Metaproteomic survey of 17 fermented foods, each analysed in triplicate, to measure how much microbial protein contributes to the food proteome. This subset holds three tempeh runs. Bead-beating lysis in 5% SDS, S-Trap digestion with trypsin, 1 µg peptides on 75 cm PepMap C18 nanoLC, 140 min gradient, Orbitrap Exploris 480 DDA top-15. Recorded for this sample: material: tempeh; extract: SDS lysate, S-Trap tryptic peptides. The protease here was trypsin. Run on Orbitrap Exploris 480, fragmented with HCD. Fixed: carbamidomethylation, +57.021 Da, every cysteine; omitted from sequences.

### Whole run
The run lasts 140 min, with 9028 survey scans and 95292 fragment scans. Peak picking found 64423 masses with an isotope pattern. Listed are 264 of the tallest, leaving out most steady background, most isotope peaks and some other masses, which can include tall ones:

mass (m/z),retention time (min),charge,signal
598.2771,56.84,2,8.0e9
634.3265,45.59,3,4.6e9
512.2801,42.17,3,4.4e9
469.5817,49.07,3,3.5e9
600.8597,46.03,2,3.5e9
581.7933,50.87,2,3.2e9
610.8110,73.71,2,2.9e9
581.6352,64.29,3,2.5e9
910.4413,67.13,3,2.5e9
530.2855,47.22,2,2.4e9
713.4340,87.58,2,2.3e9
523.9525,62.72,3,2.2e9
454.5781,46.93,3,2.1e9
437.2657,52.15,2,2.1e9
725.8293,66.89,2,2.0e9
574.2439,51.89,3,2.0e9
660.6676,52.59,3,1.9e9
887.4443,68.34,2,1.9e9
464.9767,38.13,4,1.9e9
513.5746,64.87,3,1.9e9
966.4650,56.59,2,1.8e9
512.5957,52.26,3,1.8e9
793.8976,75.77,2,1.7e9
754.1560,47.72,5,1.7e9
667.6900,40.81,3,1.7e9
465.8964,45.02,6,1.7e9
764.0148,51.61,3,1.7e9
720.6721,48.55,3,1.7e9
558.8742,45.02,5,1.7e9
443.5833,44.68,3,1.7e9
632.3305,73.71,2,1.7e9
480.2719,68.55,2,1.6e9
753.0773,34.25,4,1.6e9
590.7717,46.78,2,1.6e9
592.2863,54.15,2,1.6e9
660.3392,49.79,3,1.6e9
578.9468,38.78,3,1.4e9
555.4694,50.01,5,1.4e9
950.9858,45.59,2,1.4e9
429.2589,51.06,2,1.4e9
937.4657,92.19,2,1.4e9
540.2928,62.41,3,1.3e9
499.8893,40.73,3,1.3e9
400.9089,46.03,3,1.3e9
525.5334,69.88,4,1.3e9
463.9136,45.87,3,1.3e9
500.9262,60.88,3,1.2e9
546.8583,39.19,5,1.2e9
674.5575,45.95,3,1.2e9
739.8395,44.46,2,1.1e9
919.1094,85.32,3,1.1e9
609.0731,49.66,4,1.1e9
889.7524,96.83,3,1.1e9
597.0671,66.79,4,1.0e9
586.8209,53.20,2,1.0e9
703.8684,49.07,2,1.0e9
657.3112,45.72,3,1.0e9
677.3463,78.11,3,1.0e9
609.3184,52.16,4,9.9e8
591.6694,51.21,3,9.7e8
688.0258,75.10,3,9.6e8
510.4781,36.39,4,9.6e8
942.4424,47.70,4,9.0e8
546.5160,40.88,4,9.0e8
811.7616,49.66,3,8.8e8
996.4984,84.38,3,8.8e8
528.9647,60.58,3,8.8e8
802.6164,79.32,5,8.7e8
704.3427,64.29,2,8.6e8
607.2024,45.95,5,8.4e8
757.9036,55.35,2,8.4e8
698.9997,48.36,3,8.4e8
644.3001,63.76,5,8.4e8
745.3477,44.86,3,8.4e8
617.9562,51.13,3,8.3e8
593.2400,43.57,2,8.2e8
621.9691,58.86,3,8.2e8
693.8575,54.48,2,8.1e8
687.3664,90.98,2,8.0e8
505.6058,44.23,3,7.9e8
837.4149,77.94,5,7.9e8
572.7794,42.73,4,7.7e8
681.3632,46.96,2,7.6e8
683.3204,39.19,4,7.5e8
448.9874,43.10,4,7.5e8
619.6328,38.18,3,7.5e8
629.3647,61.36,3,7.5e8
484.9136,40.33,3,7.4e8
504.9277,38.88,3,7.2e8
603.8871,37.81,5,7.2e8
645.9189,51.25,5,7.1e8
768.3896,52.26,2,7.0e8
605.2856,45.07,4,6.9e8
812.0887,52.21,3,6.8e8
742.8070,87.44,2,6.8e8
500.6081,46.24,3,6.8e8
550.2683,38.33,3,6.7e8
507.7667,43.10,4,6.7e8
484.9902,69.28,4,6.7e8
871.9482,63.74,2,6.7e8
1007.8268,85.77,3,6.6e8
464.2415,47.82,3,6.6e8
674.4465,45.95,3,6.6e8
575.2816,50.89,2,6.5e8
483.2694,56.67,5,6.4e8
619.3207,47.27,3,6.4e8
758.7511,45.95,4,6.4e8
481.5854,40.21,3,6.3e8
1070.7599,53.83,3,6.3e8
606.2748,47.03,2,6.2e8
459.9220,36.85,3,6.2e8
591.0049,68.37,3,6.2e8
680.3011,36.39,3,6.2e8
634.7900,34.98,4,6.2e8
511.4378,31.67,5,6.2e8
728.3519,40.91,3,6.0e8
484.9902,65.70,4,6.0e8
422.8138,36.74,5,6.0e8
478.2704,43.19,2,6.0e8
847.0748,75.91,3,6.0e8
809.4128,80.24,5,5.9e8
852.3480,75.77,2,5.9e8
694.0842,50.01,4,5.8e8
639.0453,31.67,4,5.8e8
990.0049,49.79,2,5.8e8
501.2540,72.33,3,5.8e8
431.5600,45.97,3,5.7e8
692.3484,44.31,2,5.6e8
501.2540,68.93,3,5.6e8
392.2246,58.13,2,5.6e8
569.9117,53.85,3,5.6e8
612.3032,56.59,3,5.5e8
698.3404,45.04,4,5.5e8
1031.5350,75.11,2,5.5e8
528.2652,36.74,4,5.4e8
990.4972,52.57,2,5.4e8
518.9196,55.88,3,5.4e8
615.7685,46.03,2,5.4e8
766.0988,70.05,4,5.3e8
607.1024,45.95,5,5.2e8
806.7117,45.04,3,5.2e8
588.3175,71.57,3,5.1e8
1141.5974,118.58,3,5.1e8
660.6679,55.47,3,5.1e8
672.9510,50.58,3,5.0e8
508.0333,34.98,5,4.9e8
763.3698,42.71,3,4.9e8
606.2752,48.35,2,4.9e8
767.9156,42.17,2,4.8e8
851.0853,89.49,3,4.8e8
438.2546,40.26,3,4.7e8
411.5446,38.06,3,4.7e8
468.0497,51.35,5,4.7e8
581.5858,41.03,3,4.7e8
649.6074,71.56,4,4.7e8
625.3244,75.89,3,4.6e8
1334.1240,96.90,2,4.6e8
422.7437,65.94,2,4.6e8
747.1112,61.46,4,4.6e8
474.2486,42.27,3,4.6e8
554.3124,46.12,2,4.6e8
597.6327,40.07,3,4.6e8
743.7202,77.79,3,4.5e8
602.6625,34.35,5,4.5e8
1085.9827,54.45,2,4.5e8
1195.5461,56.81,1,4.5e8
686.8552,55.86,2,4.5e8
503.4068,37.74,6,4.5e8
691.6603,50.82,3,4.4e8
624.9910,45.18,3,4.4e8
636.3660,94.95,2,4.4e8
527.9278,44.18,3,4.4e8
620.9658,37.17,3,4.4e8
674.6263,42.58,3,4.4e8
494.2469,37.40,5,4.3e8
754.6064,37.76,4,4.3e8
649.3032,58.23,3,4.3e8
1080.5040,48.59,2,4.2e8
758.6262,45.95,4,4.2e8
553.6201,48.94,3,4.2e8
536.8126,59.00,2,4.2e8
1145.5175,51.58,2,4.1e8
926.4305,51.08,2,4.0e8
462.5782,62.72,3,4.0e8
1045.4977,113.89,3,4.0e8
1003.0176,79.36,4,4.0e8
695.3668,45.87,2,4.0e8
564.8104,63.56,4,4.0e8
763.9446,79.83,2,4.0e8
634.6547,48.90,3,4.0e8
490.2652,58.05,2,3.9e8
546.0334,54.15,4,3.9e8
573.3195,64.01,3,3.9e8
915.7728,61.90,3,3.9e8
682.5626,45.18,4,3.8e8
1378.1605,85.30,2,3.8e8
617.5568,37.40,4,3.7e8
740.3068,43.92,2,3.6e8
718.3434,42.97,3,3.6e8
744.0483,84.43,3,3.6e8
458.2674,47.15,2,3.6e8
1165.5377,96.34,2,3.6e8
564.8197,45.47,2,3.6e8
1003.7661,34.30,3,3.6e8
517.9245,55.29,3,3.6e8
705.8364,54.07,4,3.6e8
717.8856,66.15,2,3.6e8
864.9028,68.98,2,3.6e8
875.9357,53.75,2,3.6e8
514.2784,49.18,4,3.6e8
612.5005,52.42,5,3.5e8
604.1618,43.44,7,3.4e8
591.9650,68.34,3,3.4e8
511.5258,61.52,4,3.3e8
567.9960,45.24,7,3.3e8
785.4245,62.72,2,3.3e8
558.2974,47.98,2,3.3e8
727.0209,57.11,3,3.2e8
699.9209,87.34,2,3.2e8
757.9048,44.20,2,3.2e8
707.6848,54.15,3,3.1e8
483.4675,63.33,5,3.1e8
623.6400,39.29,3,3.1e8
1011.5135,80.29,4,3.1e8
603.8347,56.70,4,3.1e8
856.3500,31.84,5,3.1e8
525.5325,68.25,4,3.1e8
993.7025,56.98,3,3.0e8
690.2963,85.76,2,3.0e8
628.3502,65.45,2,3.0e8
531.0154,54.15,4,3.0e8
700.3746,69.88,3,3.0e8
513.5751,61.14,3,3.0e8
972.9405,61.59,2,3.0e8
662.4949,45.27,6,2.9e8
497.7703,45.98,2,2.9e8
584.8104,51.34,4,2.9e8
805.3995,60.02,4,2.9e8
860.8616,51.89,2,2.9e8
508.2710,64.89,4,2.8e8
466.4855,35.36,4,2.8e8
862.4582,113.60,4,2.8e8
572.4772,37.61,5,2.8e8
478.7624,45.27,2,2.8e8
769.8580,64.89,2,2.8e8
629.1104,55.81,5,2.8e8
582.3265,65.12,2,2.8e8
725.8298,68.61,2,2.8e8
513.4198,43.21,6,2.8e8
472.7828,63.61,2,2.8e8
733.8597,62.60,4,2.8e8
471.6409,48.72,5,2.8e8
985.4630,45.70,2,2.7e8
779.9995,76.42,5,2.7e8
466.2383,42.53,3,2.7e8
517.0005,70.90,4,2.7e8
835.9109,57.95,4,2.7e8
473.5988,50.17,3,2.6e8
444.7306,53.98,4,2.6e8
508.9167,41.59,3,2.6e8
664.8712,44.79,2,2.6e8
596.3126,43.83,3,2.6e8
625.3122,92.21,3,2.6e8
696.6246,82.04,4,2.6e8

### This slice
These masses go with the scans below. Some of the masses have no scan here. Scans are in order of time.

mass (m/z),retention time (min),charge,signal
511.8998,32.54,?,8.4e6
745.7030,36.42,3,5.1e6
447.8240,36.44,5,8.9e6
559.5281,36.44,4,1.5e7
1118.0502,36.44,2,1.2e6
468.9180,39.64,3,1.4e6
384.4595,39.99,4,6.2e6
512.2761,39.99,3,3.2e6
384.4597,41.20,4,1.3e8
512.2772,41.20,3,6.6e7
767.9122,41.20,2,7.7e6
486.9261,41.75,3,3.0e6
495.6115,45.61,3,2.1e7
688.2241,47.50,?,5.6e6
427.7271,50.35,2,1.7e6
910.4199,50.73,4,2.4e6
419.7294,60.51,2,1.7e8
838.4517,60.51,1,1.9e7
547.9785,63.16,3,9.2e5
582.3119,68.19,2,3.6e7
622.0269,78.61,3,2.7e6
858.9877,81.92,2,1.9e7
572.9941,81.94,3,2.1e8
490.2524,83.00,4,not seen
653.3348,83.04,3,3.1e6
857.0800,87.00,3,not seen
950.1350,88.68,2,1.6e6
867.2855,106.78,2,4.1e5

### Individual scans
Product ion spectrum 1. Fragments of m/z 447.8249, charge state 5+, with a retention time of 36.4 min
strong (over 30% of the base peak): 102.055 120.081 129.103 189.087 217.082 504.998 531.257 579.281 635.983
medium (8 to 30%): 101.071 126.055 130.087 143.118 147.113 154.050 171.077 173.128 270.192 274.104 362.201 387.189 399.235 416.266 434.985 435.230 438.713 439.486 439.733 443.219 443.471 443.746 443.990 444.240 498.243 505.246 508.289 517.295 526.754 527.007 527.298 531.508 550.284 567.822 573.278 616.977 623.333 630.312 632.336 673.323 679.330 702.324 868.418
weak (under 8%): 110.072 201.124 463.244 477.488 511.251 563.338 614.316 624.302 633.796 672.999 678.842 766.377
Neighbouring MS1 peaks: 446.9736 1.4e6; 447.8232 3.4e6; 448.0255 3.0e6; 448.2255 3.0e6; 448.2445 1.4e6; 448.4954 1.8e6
Candidates, best first:
* LSEGLGFKHDQESKESTTNK 99%
Explained peaks: immonium Q at 101.071, immonium E at 102.055, immonium H at 110.072, immonium F at 120.081, y1-18 at 129.103, y1-17 at 130.087, y1 at 147.113, a2 at 173.128, b2 at 201.124, internal-SEG at 274.104, y3 at 362.201, b4 at 387.189, y13(3+) at 511.251, y5 at 550.284, y15(3+) at 579.281, y16(3+) at 616.977, y11(2+) at 633.796, y17(3+) at 635.983, y6 at 679.330, y12(2+) at 702.324, y13(2+) at 766.377, y15(2+) at 868.418

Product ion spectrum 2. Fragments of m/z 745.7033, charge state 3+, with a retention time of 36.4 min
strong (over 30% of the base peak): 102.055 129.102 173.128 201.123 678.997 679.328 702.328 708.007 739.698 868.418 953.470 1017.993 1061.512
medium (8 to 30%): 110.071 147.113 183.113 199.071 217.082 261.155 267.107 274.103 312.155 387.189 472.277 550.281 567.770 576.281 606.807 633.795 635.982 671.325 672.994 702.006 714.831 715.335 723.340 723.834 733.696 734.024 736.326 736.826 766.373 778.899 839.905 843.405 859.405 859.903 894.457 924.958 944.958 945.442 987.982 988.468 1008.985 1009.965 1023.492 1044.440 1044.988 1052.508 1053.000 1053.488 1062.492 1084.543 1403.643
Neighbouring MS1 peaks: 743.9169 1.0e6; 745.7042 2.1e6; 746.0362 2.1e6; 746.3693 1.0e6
The same neutral mass as scan 1, at another charge and at about the same time. Shared peaks include scan 1's y1, y5, y6, y11(2+), y12(2+), y13(2+), y15(2+) and y17(3+).
Candidates, best first:
* LSEGLGFKHDQESKESTTNK 99%
Explained peaks: immonium E at 102.055, immonium H at 110.071, y1-18 at 129.102, y1 at 147.113, a2 at 173.128, b2-18 at 183.113, internal-SE-18 at 199.071, b2 at 201.123, internal-SE at 217.082, y2 at 261.155, internal-SEG at 274.103, b3-18 at 312.155, b4 at 387.189, y5 at 550.281, y10-17(2+) at 567.770, y10(2+) at 576.281, b11(2+) at 606.807, y11(2+) at 633.795, y17(3+) at 635.982, b12(2+) at 671.325, y18(3+) at 678.997, y6 at 679.328, y12(2+) at 702.328, y19(3+) at 708.007, precursor-18(3+) at 739.698, y13(2+) at 766.373, b14(2+) at 778.899, y14(2+) at 839.905, b15(2+) at 843.405, y15-18(2+) at 859.405, y15-17(2+) at 859.903, y15(2+) at 868.418, y8 at 894.457, y16(2+) at 924.958, y17-17(2+) at 944.958, y17(2+) at 953.470, b18(2+) at 987.982, y18-18(2+) at 1008.985, y18(2+) at 1017.993, y9 at 1023.492, b19(2+) at 1044.988, y19-18(2+) at 1052.508, y19-17(2+) at 1053.000, y19(2+) at 1061.512, b10 at 1084.543, y12 at 1403.643

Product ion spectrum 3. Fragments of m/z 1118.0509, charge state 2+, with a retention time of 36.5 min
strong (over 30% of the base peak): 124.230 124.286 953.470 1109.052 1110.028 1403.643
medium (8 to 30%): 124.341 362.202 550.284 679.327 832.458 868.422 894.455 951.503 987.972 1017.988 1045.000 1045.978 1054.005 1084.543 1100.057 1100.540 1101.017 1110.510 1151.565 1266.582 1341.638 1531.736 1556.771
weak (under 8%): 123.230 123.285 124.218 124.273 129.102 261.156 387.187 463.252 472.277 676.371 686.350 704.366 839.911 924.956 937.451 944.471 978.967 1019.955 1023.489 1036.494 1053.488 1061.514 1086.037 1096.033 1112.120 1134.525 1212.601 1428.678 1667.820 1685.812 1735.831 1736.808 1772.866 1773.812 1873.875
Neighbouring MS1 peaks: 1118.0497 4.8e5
The same neutral mass as scan 2, at another charge and at about the same time. Shared peaks include scan 2's y9, y12, y14(2+), y15(2+), y16(2+), y17(2+), y18(2+) and y19(2+).
Candidates, best first:
* LSEGLGFKHDQESKESTTNK 99%
Explained peaks: y1-18 at 129.102, y2 at 261.156, y3 at 362.202, b4 at 387.187, y4 at 463.252, y5 at 550.284, a7 at 676.371, y6 at 679.327, b7-18 at 686.350, b7 at 704.366, b8 at 832.458, y14(2+) at 839.911, y15(2+) at 868.422, y8 at 894.455, y16(2+) at 924.956, b17(2+) at 937.451, y17-18(2+) at 944.471, b9-18 at 951.503, y17(2+) at 953.470, b18-18(2+) at 978.967, b18(2+) at 987.972, y18(2+) at 1017.988, y9 at 1023.489, b19-17(2+) at 1036.494, b19(2+) at 1045.000, y19(2+) at 1061.514, b10 at 1084.543, precursor-18(2+) at 1109.052, y10-17 at 1134.525, y10 at 1151.565, b11 at 1212.601, y11 at 1266.582, b12 at 1341.638, y12 at 1403.643, b13 at 1428.678, y13 at 1531.736, b14 at 1556.771, b15-18 at 1667.820, b15 at 1685.812, y15 at 1735.831, b16 at 1772.866, b17 at 1873.875

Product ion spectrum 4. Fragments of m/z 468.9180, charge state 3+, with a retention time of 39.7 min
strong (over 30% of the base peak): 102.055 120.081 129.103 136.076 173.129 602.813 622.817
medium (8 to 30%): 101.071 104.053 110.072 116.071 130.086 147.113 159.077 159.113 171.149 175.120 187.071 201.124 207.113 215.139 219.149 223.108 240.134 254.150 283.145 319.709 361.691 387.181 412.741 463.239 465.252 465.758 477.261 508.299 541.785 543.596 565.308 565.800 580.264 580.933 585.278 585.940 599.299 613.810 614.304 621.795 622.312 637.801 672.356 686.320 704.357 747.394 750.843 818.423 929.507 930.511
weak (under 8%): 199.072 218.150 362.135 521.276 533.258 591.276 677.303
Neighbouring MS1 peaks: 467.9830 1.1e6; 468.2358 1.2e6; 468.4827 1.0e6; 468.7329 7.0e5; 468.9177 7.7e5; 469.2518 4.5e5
Candidates, best first:
* SLGNSKATLEDAAK 90%
Explained peaks: immonium E at 102.055, y1-18 at 129.103, y1-17 at 130.086, y1 at 147.113, a2 at 173.129, b2 at 201.124, y2 at 218.150, b3-18 at 240.134, precursor-17(3+) at 463.239, y9-17(2+) at 465.252, y5 at 533.258, y12(2+) at 602.813, y7 at 747.394, y8 at 818.423

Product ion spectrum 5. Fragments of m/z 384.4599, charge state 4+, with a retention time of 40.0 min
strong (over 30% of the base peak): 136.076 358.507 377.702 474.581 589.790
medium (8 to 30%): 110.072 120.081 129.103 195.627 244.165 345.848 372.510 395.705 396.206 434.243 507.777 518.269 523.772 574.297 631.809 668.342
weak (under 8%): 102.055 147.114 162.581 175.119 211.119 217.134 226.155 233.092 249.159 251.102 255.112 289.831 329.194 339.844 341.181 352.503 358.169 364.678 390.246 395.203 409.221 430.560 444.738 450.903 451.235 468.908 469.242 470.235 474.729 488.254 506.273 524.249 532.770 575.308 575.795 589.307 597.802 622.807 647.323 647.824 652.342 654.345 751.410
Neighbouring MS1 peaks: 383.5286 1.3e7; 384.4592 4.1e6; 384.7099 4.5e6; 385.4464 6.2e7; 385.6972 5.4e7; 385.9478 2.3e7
Candidates, best first:
* IARPSRADFYNPK 99%
Explained peaks: immonium F at 120.081, y1-18 at 129.103, immonium Y at 136.076, y1 at 147.114, y2-18 at 226.155, y2 at 244.165, b8(3+) at 289.831, y3-17 at 341.181, b8(2+) at 434.243, y11(3+) at 450.903, y12(3+) at 474.581, b9(2+) at 507.777, b10(2+) at 589.307, y10(2+) at 597.802, y5 at 668.342

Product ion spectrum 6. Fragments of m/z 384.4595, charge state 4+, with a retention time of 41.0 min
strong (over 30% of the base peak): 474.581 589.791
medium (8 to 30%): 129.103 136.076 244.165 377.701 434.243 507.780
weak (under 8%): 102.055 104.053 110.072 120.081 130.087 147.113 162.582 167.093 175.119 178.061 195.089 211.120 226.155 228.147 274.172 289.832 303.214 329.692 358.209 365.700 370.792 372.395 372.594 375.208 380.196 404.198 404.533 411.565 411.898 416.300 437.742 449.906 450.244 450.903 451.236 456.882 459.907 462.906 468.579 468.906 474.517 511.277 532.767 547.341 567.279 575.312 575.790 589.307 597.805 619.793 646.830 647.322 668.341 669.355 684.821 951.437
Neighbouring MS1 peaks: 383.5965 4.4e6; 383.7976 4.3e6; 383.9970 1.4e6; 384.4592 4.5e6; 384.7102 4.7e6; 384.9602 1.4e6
Same precursor as scan 5. The peaks in common include scan 5's b9(2+), b10(2+), y1, y2, y5, y10(2+), y11(3+) and y12(3+).
Candidates, best first:
* IARPSRADFYNPK 99%
Explained peaks: immonium F at 120.081, y1-18 at 129.103, y1-17 at 130.087, immonium Y at 136.076, y1 at 147.113, y2-18 at 226.155, internal-AR at 228.147, y2 at 244.165, b8(3+) at 289.832, y3 at 358.209, b8(2+) at 434.243, y11(3+) at 450.903, y11(3+) 13C at 451.236, y12(3+) at 474.581, b9(2+) at 507.780, b10(2+) at 589.307, y10(2+) at 597.805, y5 at 668.341

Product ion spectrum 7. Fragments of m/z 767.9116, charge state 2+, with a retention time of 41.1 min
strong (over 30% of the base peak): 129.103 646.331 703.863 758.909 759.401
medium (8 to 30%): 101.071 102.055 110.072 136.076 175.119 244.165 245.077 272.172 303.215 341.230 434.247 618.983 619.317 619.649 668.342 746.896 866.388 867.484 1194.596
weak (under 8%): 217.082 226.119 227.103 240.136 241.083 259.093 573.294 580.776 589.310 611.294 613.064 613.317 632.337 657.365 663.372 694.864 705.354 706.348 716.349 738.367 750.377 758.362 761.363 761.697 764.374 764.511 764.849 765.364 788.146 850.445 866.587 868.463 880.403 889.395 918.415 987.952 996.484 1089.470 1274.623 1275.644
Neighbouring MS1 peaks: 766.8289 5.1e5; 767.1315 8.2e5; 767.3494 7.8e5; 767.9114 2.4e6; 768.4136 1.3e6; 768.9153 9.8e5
The same neutral mass as scan 6, in a different charge state and at about the same time. Recurring here: scan 6's b8(2+), b10(2+), y2 and y5.
Candidates, best first:
* IARPSRADFYNPK 70%
* anything else 30%
Explained peaks: y1-18 at 129.103, immonium Y at 136.076, y2 at 244.165, b3 at 341.230, b8(2+) at 434.247, b10(2+) at 589.310, b11(2+) at 646.331, y5 at 668.342, b12(2+) at 694.864, precursor-18(2+) at 758.909, precursor-17(2+) at 759.401, y6-18 at 765.364, b8-17 at 850.445, b8 at 867.484, y10 at 1194.596, b11-17 at 1274.623

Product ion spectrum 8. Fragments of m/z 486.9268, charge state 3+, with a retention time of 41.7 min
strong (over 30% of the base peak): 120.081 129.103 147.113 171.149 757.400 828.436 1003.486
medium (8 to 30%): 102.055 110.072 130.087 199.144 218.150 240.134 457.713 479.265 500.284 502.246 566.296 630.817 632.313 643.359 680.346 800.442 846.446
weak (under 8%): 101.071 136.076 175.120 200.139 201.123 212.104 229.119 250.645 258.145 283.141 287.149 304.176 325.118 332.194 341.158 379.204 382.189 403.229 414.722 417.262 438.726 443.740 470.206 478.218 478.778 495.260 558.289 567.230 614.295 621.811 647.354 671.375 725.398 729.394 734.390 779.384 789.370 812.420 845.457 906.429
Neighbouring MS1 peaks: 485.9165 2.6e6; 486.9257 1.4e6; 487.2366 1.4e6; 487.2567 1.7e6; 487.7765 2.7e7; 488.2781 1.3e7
Candidates, best first:
* VVEKPGDSFPNAAK 99%
Explained peaks: immonium E at 102.055, immonium F at 120.081, y1-18 at 129.103, y1-17 at 130.087, y1 at 147.113, a2 at 171.149, b2 at 199.144, y2-18 at 200.139, y2-17 at 201.123, internal-PN at 212.104, y2 at 218.150, internal-VE at 229.119, internal-EK-18 at 240.134, y5(2+) at 250.645, internal-EK at 258.145, internal-PNA at 283.141, y4 at 403.229, y5 at 500.284, y10(2+) at 502.246, y11(2+) at 566.296, y12-18(2+) at 621.811, y12(2+) at 630.817, y6 at 647.354, y13(2+) at 680.346, y7 at 734.390, b8 at 812.420, y9 at 906.429, y10 at 1003.486

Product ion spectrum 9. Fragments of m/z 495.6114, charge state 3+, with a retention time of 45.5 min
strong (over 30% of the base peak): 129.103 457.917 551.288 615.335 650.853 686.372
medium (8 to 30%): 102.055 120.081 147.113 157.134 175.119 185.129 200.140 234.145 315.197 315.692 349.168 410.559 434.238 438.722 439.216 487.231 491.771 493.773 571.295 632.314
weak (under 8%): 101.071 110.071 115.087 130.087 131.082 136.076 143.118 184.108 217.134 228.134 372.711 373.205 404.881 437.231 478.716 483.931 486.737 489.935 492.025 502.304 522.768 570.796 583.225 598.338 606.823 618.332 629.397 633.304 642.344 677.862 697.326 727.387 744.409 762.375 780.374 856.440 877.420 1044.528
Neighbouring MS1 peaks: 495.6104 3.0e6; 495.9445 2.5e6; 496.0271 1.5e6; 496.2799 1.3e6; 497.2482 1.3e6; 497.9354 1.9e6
Candidates, best first:
* LAAKDLEDANRLR 99%
Explained peaks: immonium E at 102.055, a2 at 157.134, y1 at 175.119, b2 at 185.129, internal-AK at 200.140, y5(2+) at 315.197, y6(2+) at 372.711, y10(3+) at 410.559, y11(3+) at 434.238, y7(2+) at 437.231, y12(3+) at 457.917, precursor-17(3+) at 489.935, y8(2+) at 493.773, y9(2+) at 551.288, y10-17(2+) at 606.823, y10(2+) at 615.335, y11-17(2+) at 642.344, y11(2+) at 650.853, y12-17(2+) at 677.862, y12(2+) at 686.372, y6-17 at 727.387, y6 at 744.409, b8 at 856.440

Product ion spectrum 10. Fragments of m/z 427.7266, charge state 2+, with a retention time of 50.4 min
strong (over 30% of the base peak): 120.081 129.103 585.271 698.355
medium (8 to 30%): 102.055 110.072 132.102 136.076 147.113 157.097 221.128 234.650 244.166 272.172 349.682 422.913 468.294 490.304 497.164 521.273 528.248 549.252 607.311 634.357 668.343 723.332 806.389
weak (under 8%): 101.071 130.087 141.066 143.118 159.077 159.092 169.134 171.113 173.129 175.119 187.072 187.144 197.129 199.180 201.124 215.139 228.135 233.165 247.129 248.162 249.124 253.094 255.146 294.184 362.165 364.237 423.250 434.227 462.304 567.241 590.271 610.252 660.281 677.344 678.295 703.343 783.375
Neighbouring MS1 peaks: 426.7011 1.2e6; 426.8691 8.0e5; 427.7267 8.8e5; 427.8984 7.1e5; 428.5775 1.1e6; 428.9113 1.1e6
Candidates, best first:
* GVIGSM(+15.99)FK 95%
Explained peaks: immonium F at 120.081, a2 at 129.103, y1-17 at 130.087, y1 at 147.113, b2 at 157.097, y2 at 294.184, y6(2+) at 349.682, y5-64 at 521.273, y4 at 528.248, y5 at 585.271, y6-64 at 634.357, y6 at 698.355
Likely also present: KITFLEDGETK (3+), giving y2 at 248.162, y4 at 434.227, b4 at 490.304, y5 at 549.252, y6 at 678.295

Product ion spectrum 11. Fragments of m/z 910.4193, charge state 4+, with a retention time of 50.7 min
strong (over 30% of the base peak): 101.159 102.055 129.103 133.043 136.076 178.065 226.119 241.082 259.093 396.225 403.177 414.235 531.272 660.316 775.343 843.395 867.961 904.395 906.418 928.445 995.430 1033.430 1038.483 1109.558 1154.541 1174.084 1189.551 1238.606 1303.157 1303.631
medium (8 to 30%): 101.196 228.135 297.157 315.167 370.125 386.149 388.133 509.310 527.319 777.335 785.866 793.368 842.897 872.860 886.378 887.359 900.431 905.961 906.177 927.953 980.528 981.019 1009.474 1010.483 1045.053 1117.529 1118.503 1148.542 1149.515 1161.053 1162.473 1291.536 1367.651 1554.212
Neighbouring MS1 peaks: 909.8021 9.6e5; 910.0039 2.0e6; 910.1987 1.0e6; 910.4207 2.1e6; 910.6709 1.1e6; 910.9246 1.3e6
Candidates, best first:
* GGLSVIKPPTDEQQQRPQEEEEEEEDEKPQC 90%
Explained peaks: immonium E at 102.055, immonium C(cam) at 133.043, b3 at 228.135, b4-18 at 297.157, b4 at 315.167, y3-18 at 386.149, b5-18 at 396.225, b5 at 414.235, b6-18 at 509.310, b6 at 527.319, b16(2+) at 867.961, y7-18 at 887.359, b18(2+) at 980.528, y24(3+) at 995.430, b19(2+) at 1045.053, b20(2+) at 1109.558, b21(2+) at 1174.084, b22(2+) at 1238.606, b24(2+) at 1367.651, b27(2+) at 1554.212

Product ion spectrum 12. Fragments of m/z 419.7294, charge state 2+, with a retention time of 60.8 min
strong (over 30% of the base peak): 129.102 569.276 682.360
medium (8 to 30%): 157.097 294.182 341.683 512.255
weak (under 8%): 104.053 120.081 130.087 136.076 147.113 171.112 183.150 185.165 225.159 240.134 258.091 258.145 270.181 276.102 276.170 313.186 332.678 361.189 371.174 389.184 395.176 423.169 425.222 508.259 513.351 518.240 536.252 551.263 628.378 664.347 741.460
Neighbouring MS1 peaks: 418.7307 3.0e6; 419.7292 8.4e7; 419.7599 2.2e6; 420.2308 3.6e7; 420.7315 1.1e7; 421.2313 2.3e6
Against scan 10, the neutral mass is about 15.99 Da lighter. Shared peaks include scan 10's b2, y1 and y2. Moved by the same mass, divided by the ion's charge: scan 10's y4 to 512.255, y5 to 569.276, y6 to 682.360, y6(2+) to 341.683.
Candidates, best first:
* GVIGSMFK 99%
Explained peaks: immonium M at 104.053, immonium F at 120.081, a2 at 129.102, y1-17 at 130.087, y1 at 147.113, b2 at 157.097, internal-IG at 171.112, internal-IGS-18 at 240.134, internal-GSM-18 at 258.091, internal-IGS at 258.145, b3 at 270.181, internal-GSM at 276.102, y2-18 at 276.170, y2 at 294.182, y6-18(2+) at 332.678, y6(2+) at 341.683, internal-IGSM at 389.184, internal-GSMF at 423.169, y3 at 425.222, y4 at 512.255, y5-18 at 551.263, y5 at 569.276, y6-18 at 664.347, y6 at 682.360

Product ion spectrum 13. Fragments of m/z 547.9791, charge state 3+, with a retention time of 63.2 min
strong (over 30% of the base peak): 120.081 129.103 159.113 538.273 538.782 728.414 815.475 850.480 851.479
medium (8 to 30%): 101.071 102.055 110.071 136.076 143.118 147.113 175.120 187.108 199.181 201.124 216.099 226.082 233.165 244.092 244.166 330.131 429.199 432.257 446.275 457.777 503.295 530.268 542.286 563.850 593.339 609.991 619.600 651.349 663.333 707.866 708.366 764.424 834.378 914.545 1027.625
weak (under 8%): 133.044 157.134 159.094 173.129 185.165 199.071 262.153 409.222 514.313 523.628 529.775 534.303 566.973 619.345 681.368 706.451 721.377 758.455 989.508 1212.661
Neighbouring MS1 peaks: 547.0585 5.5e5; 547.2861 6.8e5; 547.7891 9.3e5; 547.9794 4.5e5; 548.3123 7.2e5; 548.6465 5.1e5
Candidates, best first:
* SVDDVVLVGGSTRIPK 99%
Explained peaks: y1-18 at 129.103, y1 at 147.113, a2 at 159.113, b2 at 187.108, y2 at 244.166, internal-VDD at 330.131, internal-VDDV at 429.199, y9(2+) at 457.777, y10(2+) at 514.313, y11(2+) at 563.850, y14(2+) at 728.414, y7 at 758.455, y8 at 815.475, y9 at 914.545, y10 at 1027.625

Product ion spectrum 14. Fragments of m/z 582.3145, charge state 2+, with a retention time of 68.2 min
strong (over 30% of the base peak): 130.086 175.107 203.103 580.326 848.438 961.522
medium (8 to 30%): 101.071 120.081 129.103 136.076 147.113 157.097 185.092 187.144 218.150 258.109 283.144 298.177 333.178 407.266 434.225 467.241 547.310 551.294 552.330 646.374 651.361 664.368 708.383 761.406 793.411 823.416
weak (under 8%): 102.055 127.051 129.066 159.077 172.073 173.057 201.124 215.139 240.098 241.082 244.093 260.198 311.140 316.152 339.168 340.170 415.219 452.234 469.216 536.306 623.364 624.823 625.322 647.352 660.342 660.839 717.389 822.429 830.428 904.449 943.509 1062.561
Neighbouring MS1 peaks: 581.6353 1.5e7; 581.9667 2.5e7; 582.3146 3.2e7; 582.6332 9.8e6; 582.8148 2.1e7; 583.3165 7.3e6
Candidates, best first:
* TTLSDVLTDAK 99%
Explained peaks: y1-18 at 129.103, y1-17 at 130.086, y1 at 147.113, a2 at 175.107, b2-18 at 185.092, internal-TL-28 at 187.144, y2-17 at 201.124, b2 at 203.103, internal-TL at 215.139, y2 at 218.150, b3-18 at 298.177, y3-17 at 316.152, y3 at 333.178, internal-LSDV at 415.219, y4 at 434.225, y5 at 547.310, y6 at 646.374, y7 at 761.406, y8-18 at 830.428, y8 at 848.438, y9-18 at 943.509, y9 at 961.522, y10 at 1062.561
Likely also present: RFYLAGNQEQEFLK (3+), giving y2 at 260.198, y3 at 407.266, b3 at 467.241, y4 at 536.306, b4 at 580.326, b5 at 651.361, y5 at 664.368, b6 at 708.383, y6 at 793.411, b7 at 822.429

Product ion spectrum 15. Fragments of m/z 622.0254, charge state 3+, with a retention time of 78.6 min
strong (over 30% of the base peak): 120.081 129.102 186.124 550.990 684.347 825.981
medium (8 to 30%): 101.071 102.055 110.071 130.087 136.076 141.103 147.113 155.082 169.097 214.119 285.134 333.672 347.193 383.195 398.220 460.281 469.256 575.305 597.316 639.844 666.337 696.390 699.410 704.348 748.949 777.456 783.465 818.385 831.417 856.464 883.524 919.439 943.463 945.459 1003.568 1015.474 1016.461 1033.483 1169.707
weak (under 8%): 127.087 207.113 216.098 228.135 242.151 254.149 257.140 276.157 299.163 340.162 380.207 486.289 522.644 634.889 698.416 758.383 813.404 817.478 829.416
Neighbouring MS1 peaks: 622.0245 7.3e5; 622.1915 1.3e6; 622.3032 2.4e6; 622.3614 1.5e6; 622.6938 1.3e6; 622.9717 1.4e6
Candidates, best first:
* NVPGVEVANVERLNLLK 90%
Explained peaks: immonium E at 102.055, y1-18 at 129.102, y1-17 at 130.087, y1 at 147.113, a2 at 186.124, b2 at 214.119, internal-VPG at 254.149, internal-PGVE at 383.195, y15(3+) at 550.990, y11(2+) at 634.889, y12(2+) at 699.410, y13(2+) at 748.949, y14(2+) at 777.456, y15(2+) at 825.981, y10 at 1169.707
Likely also present: HFLAQSFNTNEDIAEK (3+), giving y2 at 276.157, b2 at 285.134, y3 at 347.193, b3 at 398.220, y4 at 460.281, b4 at 469.256, y5 at 575.305, b5 at 597.316, b6 at 684.347, y6 at 704.348, y7 at 818.385, b7 at 831.417, y8 at 919.439, b8 at 945.459, y9 at 1033.483

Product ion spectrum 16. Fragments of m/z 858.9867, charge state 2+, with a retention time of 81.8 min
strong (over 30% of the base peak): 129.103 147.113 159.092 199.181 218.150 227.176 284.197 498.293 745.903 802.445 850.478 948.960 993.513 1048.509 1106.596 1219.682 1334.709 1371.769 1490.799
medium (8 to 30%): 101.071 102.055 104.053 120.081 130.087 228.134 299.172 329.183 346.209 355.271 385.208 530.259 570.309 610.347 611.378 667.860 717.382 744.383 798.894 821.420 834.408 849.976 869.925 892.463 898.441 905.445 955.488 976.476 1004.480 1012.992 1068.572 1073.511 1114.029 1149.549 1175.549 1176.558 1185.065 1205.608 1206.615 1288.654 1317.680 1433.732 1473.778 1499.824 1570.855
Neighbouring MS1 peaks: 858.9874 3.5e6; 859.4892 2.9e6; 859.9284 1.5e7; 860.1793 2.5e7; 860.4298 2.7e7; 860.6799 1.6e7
Candidates, best first:
* IIGVDLLTNRFEQAK 99%
Explained peaks: immonium Q at 101.071, immonium E at 102.055, immonium F at 120.081, y1-18 at 129.103, y1-17 at 130.087, y1 at 147.113, a2 at 199.181, y2 at 218.150, b2 at 227.176, b3 at 284.197, y3-17 at 329.183, y3 at 346.209, internal-IGVD at 385.208, b5 at 498.293, y10(2+) at 610.347, b6 at 611.378, y11(2+) at 667.860, y13(2+) at 745.903, y14(2+) at 802.445, precursor-18(2+) at 849.976, precursor-17(2+) at 850.478, y7 at 892.463, y8 at 993.513, y9 at 1106.596, y10 at 1219.682, y11-17 at 1317.680, y11 at 1334.709, b12 at 1371.769, y13-17 at 1473.778, y13 at 1490.799, b13 at 1499.824, b14 at 1570.855

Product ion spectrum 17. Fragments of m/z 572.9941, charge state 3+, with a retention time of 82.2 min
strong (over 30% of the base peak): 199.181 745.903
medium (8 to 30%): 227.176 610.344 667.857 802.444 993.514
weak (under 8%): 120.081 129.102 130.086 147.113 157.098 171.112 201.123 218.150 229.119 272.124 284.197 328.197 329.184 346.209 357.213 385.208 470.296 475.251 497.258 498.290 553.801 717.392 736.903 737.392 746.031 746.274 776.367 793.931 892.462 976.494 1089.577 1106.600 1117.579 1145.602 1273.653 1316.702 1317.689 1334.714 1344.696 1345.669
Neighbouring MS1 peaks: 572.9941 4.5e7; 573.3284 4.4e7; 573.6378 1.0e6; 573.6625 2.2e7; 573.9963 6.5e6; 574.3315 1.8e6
Same neutral mass as scan 16, in a different charge state and at about the same time. Recurring here: scan 16's y7, y8, y9, y10(2+), y11, y11(2+), y13(2+) and y14(2+).
Candidates, best first:
* IIGVDLLTNRFEQAK 99%
Explained peaks: immonium F at 120.081, y1-18 at 129.102, y1-17 at 130.086, y1 at 147.113, internal-GV at 157.098, internal-IG at 171.112, a2 at 199.181, y2-17 at 201.123, y2 at 218.150, b2 at 227.176, internal-DL at 229.119, internal-GVD at 272.124, b3 at 284.197, y3-18 at 328.197, y3-17 at 329.184, y3 at 346.209, internal-IGVD at 385.208, a5 at 470.296, y4 at 475.251, y8(2+) at 497.258, b5 at 498.290, y9(2+) at 553.801, y10(2+) at 610.344, y11(2+) at 667.857, y12(2+) at 717.392, y13-18(2+) at 736.903, y13-17(2+) at 737.392, y13(2+) at 745.903, y14-17(2+) at 793.931, y14(2+) at 802.444, y7 at 892.462, y8-17 at 976.494, y8 at 993.514, y9-17 at 1089.577, y9 at 1106.600, y11-18 at 1316.702, y11-17 at 1317.689, y11 at 1334.714

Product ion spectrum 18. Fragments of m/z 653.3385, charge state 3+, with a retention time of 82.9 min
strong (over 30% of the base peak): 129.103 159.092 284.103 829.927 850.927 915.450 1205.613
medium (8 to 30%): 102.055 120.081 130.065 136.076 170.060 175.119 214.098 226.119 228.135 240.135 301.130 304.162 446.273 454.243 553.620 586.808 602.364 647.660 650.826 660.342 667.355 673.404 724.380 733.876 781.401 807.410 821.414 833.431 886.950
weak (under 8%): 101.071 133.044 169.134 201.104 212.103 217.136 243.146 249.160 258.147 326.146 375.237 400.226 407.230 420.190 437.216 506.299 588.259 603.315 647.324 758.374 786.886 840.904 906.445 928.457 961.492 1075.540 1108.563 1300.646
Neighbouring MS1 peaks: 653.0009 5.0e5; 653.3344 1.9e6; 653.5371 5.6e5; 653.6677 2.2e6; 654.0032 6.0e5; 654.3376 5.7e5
Candidates, best first:
* KESFFFPFELPREER 90%
Explained peaks: immonium E at 102.055, immonium F at 120.081, y1 at 175.119, b2-18 at 240.135, b2 at 258.147, y2 at 304.162, y6(2+) at 400.226, y9(2+) at 586.808, precursor-18(3+) at 647.324, precursor-17(3+) at 647.660, y10(2+) at 660.342, y11(2+) at 733.876, y12(2+) at 807.410, y13(2+) at 850.927, y14-18(2+) at 906.445, y14(2+) at 915.450

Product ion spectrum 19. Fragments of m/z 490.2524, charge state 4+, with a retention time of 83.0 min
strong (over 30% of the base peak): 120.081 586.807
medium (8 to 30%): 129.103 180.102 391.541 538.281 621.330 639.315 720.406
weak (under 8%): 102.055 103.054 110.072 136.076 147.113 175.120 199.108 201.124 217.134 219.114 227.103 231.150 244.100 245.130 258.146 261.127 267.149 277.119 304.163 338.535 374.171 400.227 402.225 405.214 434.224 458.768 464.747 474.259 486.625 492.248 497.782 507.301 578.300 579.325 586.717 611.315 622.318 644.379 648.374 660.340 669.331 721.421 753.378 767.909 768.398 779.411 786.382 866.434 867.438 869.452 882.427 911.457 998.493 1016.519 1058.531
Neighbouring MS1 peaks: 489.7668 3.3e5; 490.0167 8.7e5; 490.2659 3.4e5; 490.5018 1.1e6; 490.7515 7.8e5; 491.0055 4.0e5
Same neutral mass as scan 18, in a different charge state and at about the same time. Recurring here: scan 18's b2, y1, y2, y6(2+), y9(2+) and y10(2+).
Candidates, best first:
* KESFFFPFELPREER 99%
Explained peaks: immonium E at 102.055, immonium F at 120.081, y1 at 175.120, internal-FP-28 at 217.134, internal-FP at 245.130, b2 at 258.146, internal-FE at 277.119, y2 at 304.163, internal-PFE at 374.171, y9(3+) at 391.541, y6(2+) at 400.227, y7(2+) at 464.747, b4 at 492.248, y8(2+) at 538.281, y9-17(2+) at 578.300, y9(2+) at 586.807, b5 at 639.315, y10(2+) at 660.340, y5-17 at 669.331, b6 at 786.382, y7-17 at 911.457, y8-17 at 1058.531

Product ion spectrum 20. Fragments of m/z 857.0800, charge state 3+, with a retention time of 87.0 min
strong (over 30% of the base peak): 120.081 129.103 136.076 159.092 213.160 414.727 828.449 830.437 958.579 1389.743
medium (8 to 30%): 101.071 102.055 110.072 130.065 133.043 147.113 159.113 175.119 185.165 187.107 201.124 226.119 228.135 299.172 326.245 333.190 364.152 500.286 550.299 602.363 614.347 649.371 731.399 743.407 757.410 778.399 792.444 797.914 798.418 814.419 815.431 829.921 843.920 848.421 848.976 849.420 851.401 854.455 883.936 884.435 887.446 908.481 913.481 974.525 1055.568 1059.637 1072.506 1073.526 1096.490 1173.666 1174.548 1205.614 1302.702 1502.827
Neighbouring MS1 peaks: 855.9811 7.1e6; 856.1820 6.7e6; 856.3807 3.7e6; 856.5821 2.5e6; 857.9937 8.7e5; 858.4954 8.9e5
Candidates, best first:
* EAYFTAIDGTGADNSGGLPPEISSAK isolated at M+1 60%
* anything else 40%
Explained peaks: a1 at 102.055, immonium F at 120.081, y1-18 at 129.103, immonium Y at 136.076, y1 at 147.113, y2-17 at 201.124, internal-GGL at 228.135, b3 at 364.152, y8(2+) at 414.727, y7 at 731.399, y8 at 828.449, y11 at 1055.568

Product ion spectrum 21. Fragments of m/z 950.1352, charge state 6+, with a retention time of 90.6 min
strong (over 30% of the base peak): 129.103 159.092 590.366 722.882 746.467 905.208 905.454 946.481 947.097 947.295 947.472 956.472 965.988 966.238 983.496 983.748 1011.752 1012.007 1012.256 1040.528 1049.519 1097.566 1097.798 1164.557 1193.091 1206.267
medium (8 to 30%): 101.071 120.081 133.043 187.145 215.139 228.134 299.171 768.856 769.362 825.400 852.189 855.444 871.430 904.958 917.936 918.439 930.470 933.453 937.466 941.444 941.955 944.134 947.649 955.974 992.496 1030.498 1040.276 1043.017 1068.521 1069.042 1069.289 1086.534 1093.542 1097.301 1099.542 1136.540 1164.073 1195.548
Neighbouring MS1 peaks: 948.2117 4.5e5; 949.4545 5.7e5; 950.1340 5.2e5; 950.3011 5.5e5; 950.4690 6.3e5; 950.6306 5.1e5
Candidates, best first: unknown

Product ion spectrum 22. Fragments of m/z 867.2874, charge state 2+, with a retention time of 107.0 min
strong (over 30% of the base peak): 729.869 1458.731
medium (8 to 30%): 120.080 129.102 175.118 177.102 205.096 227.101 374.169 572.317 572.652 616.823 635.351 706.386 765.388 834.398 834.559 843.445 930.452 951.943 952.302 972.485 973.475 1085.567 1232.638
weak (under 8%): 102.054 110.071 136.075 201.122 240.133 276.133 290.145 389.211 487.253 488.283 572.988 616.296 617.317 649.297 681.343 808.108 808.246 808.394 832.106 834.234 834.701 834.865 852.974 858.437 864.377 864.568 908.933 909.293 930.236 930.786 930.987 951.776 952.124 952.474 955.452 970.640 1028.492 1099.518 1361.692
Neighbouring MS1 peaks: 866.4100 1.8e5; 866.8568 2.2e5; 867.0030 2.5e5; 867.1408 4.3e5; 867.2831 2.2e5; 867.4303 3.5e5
Candidates, best first: unknown

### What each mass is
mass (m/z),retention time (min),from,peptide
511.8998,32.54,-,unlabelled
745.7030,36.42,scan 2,LSEGLGFKHDQESKESTTNK
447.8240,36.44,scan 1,LSEGLGFKHDQESKESTTNK
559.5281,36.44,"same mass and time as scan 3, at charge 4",LSEGLGFKHDQESKESTTNK
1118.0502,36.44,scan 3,LSEGLGFKHDQESKESTTNK
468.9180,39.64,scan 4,SLGNSKATLEDAAK
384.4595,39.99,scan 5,IARPSRADFYNPK
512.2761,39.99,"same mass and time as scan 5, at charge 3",IARPSRADFYNPK
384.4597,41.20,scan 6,IARPSRADFYNPK
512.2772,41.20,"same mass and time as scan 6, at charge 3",IARPSRADFYNPK
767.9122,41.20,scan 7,IARPSRADFYNPK (uncertain)
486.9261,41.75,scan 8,VVEKPGDSFPNAAK
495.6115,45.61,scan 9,LAAKDLEDANRLR
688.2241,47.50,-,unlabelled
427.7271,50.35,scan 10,GVIGSM(+15.99)FK
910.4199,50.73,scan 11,GGLSVIKPPTDEQQQRPQEEEEEEEDEKPQC
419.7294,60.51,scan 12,GVIGSMFK
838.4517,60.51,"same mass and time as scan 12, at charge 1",GVIGSMFK
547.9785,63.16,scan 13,SVDDVVLVGGSTRIPK
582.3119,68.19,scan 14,TTLSDVLTDAK
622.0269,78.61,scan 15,NVPGVEVANVERLNLLK
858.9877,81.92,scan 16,IIGVDLLTNRFEQAK
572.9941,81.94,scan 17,IIGVDLLTNRFEQAK
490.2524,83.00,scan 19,KESFFFPFELPREER
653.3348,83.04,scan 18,KESFFFPFELPREER
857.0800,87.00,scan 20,EAYFTAIDGTGADNSGGLPPEISSAK isolated at M+1 (uncertain)
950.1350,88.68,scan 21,unlabelled
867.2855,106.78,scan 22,unlabelled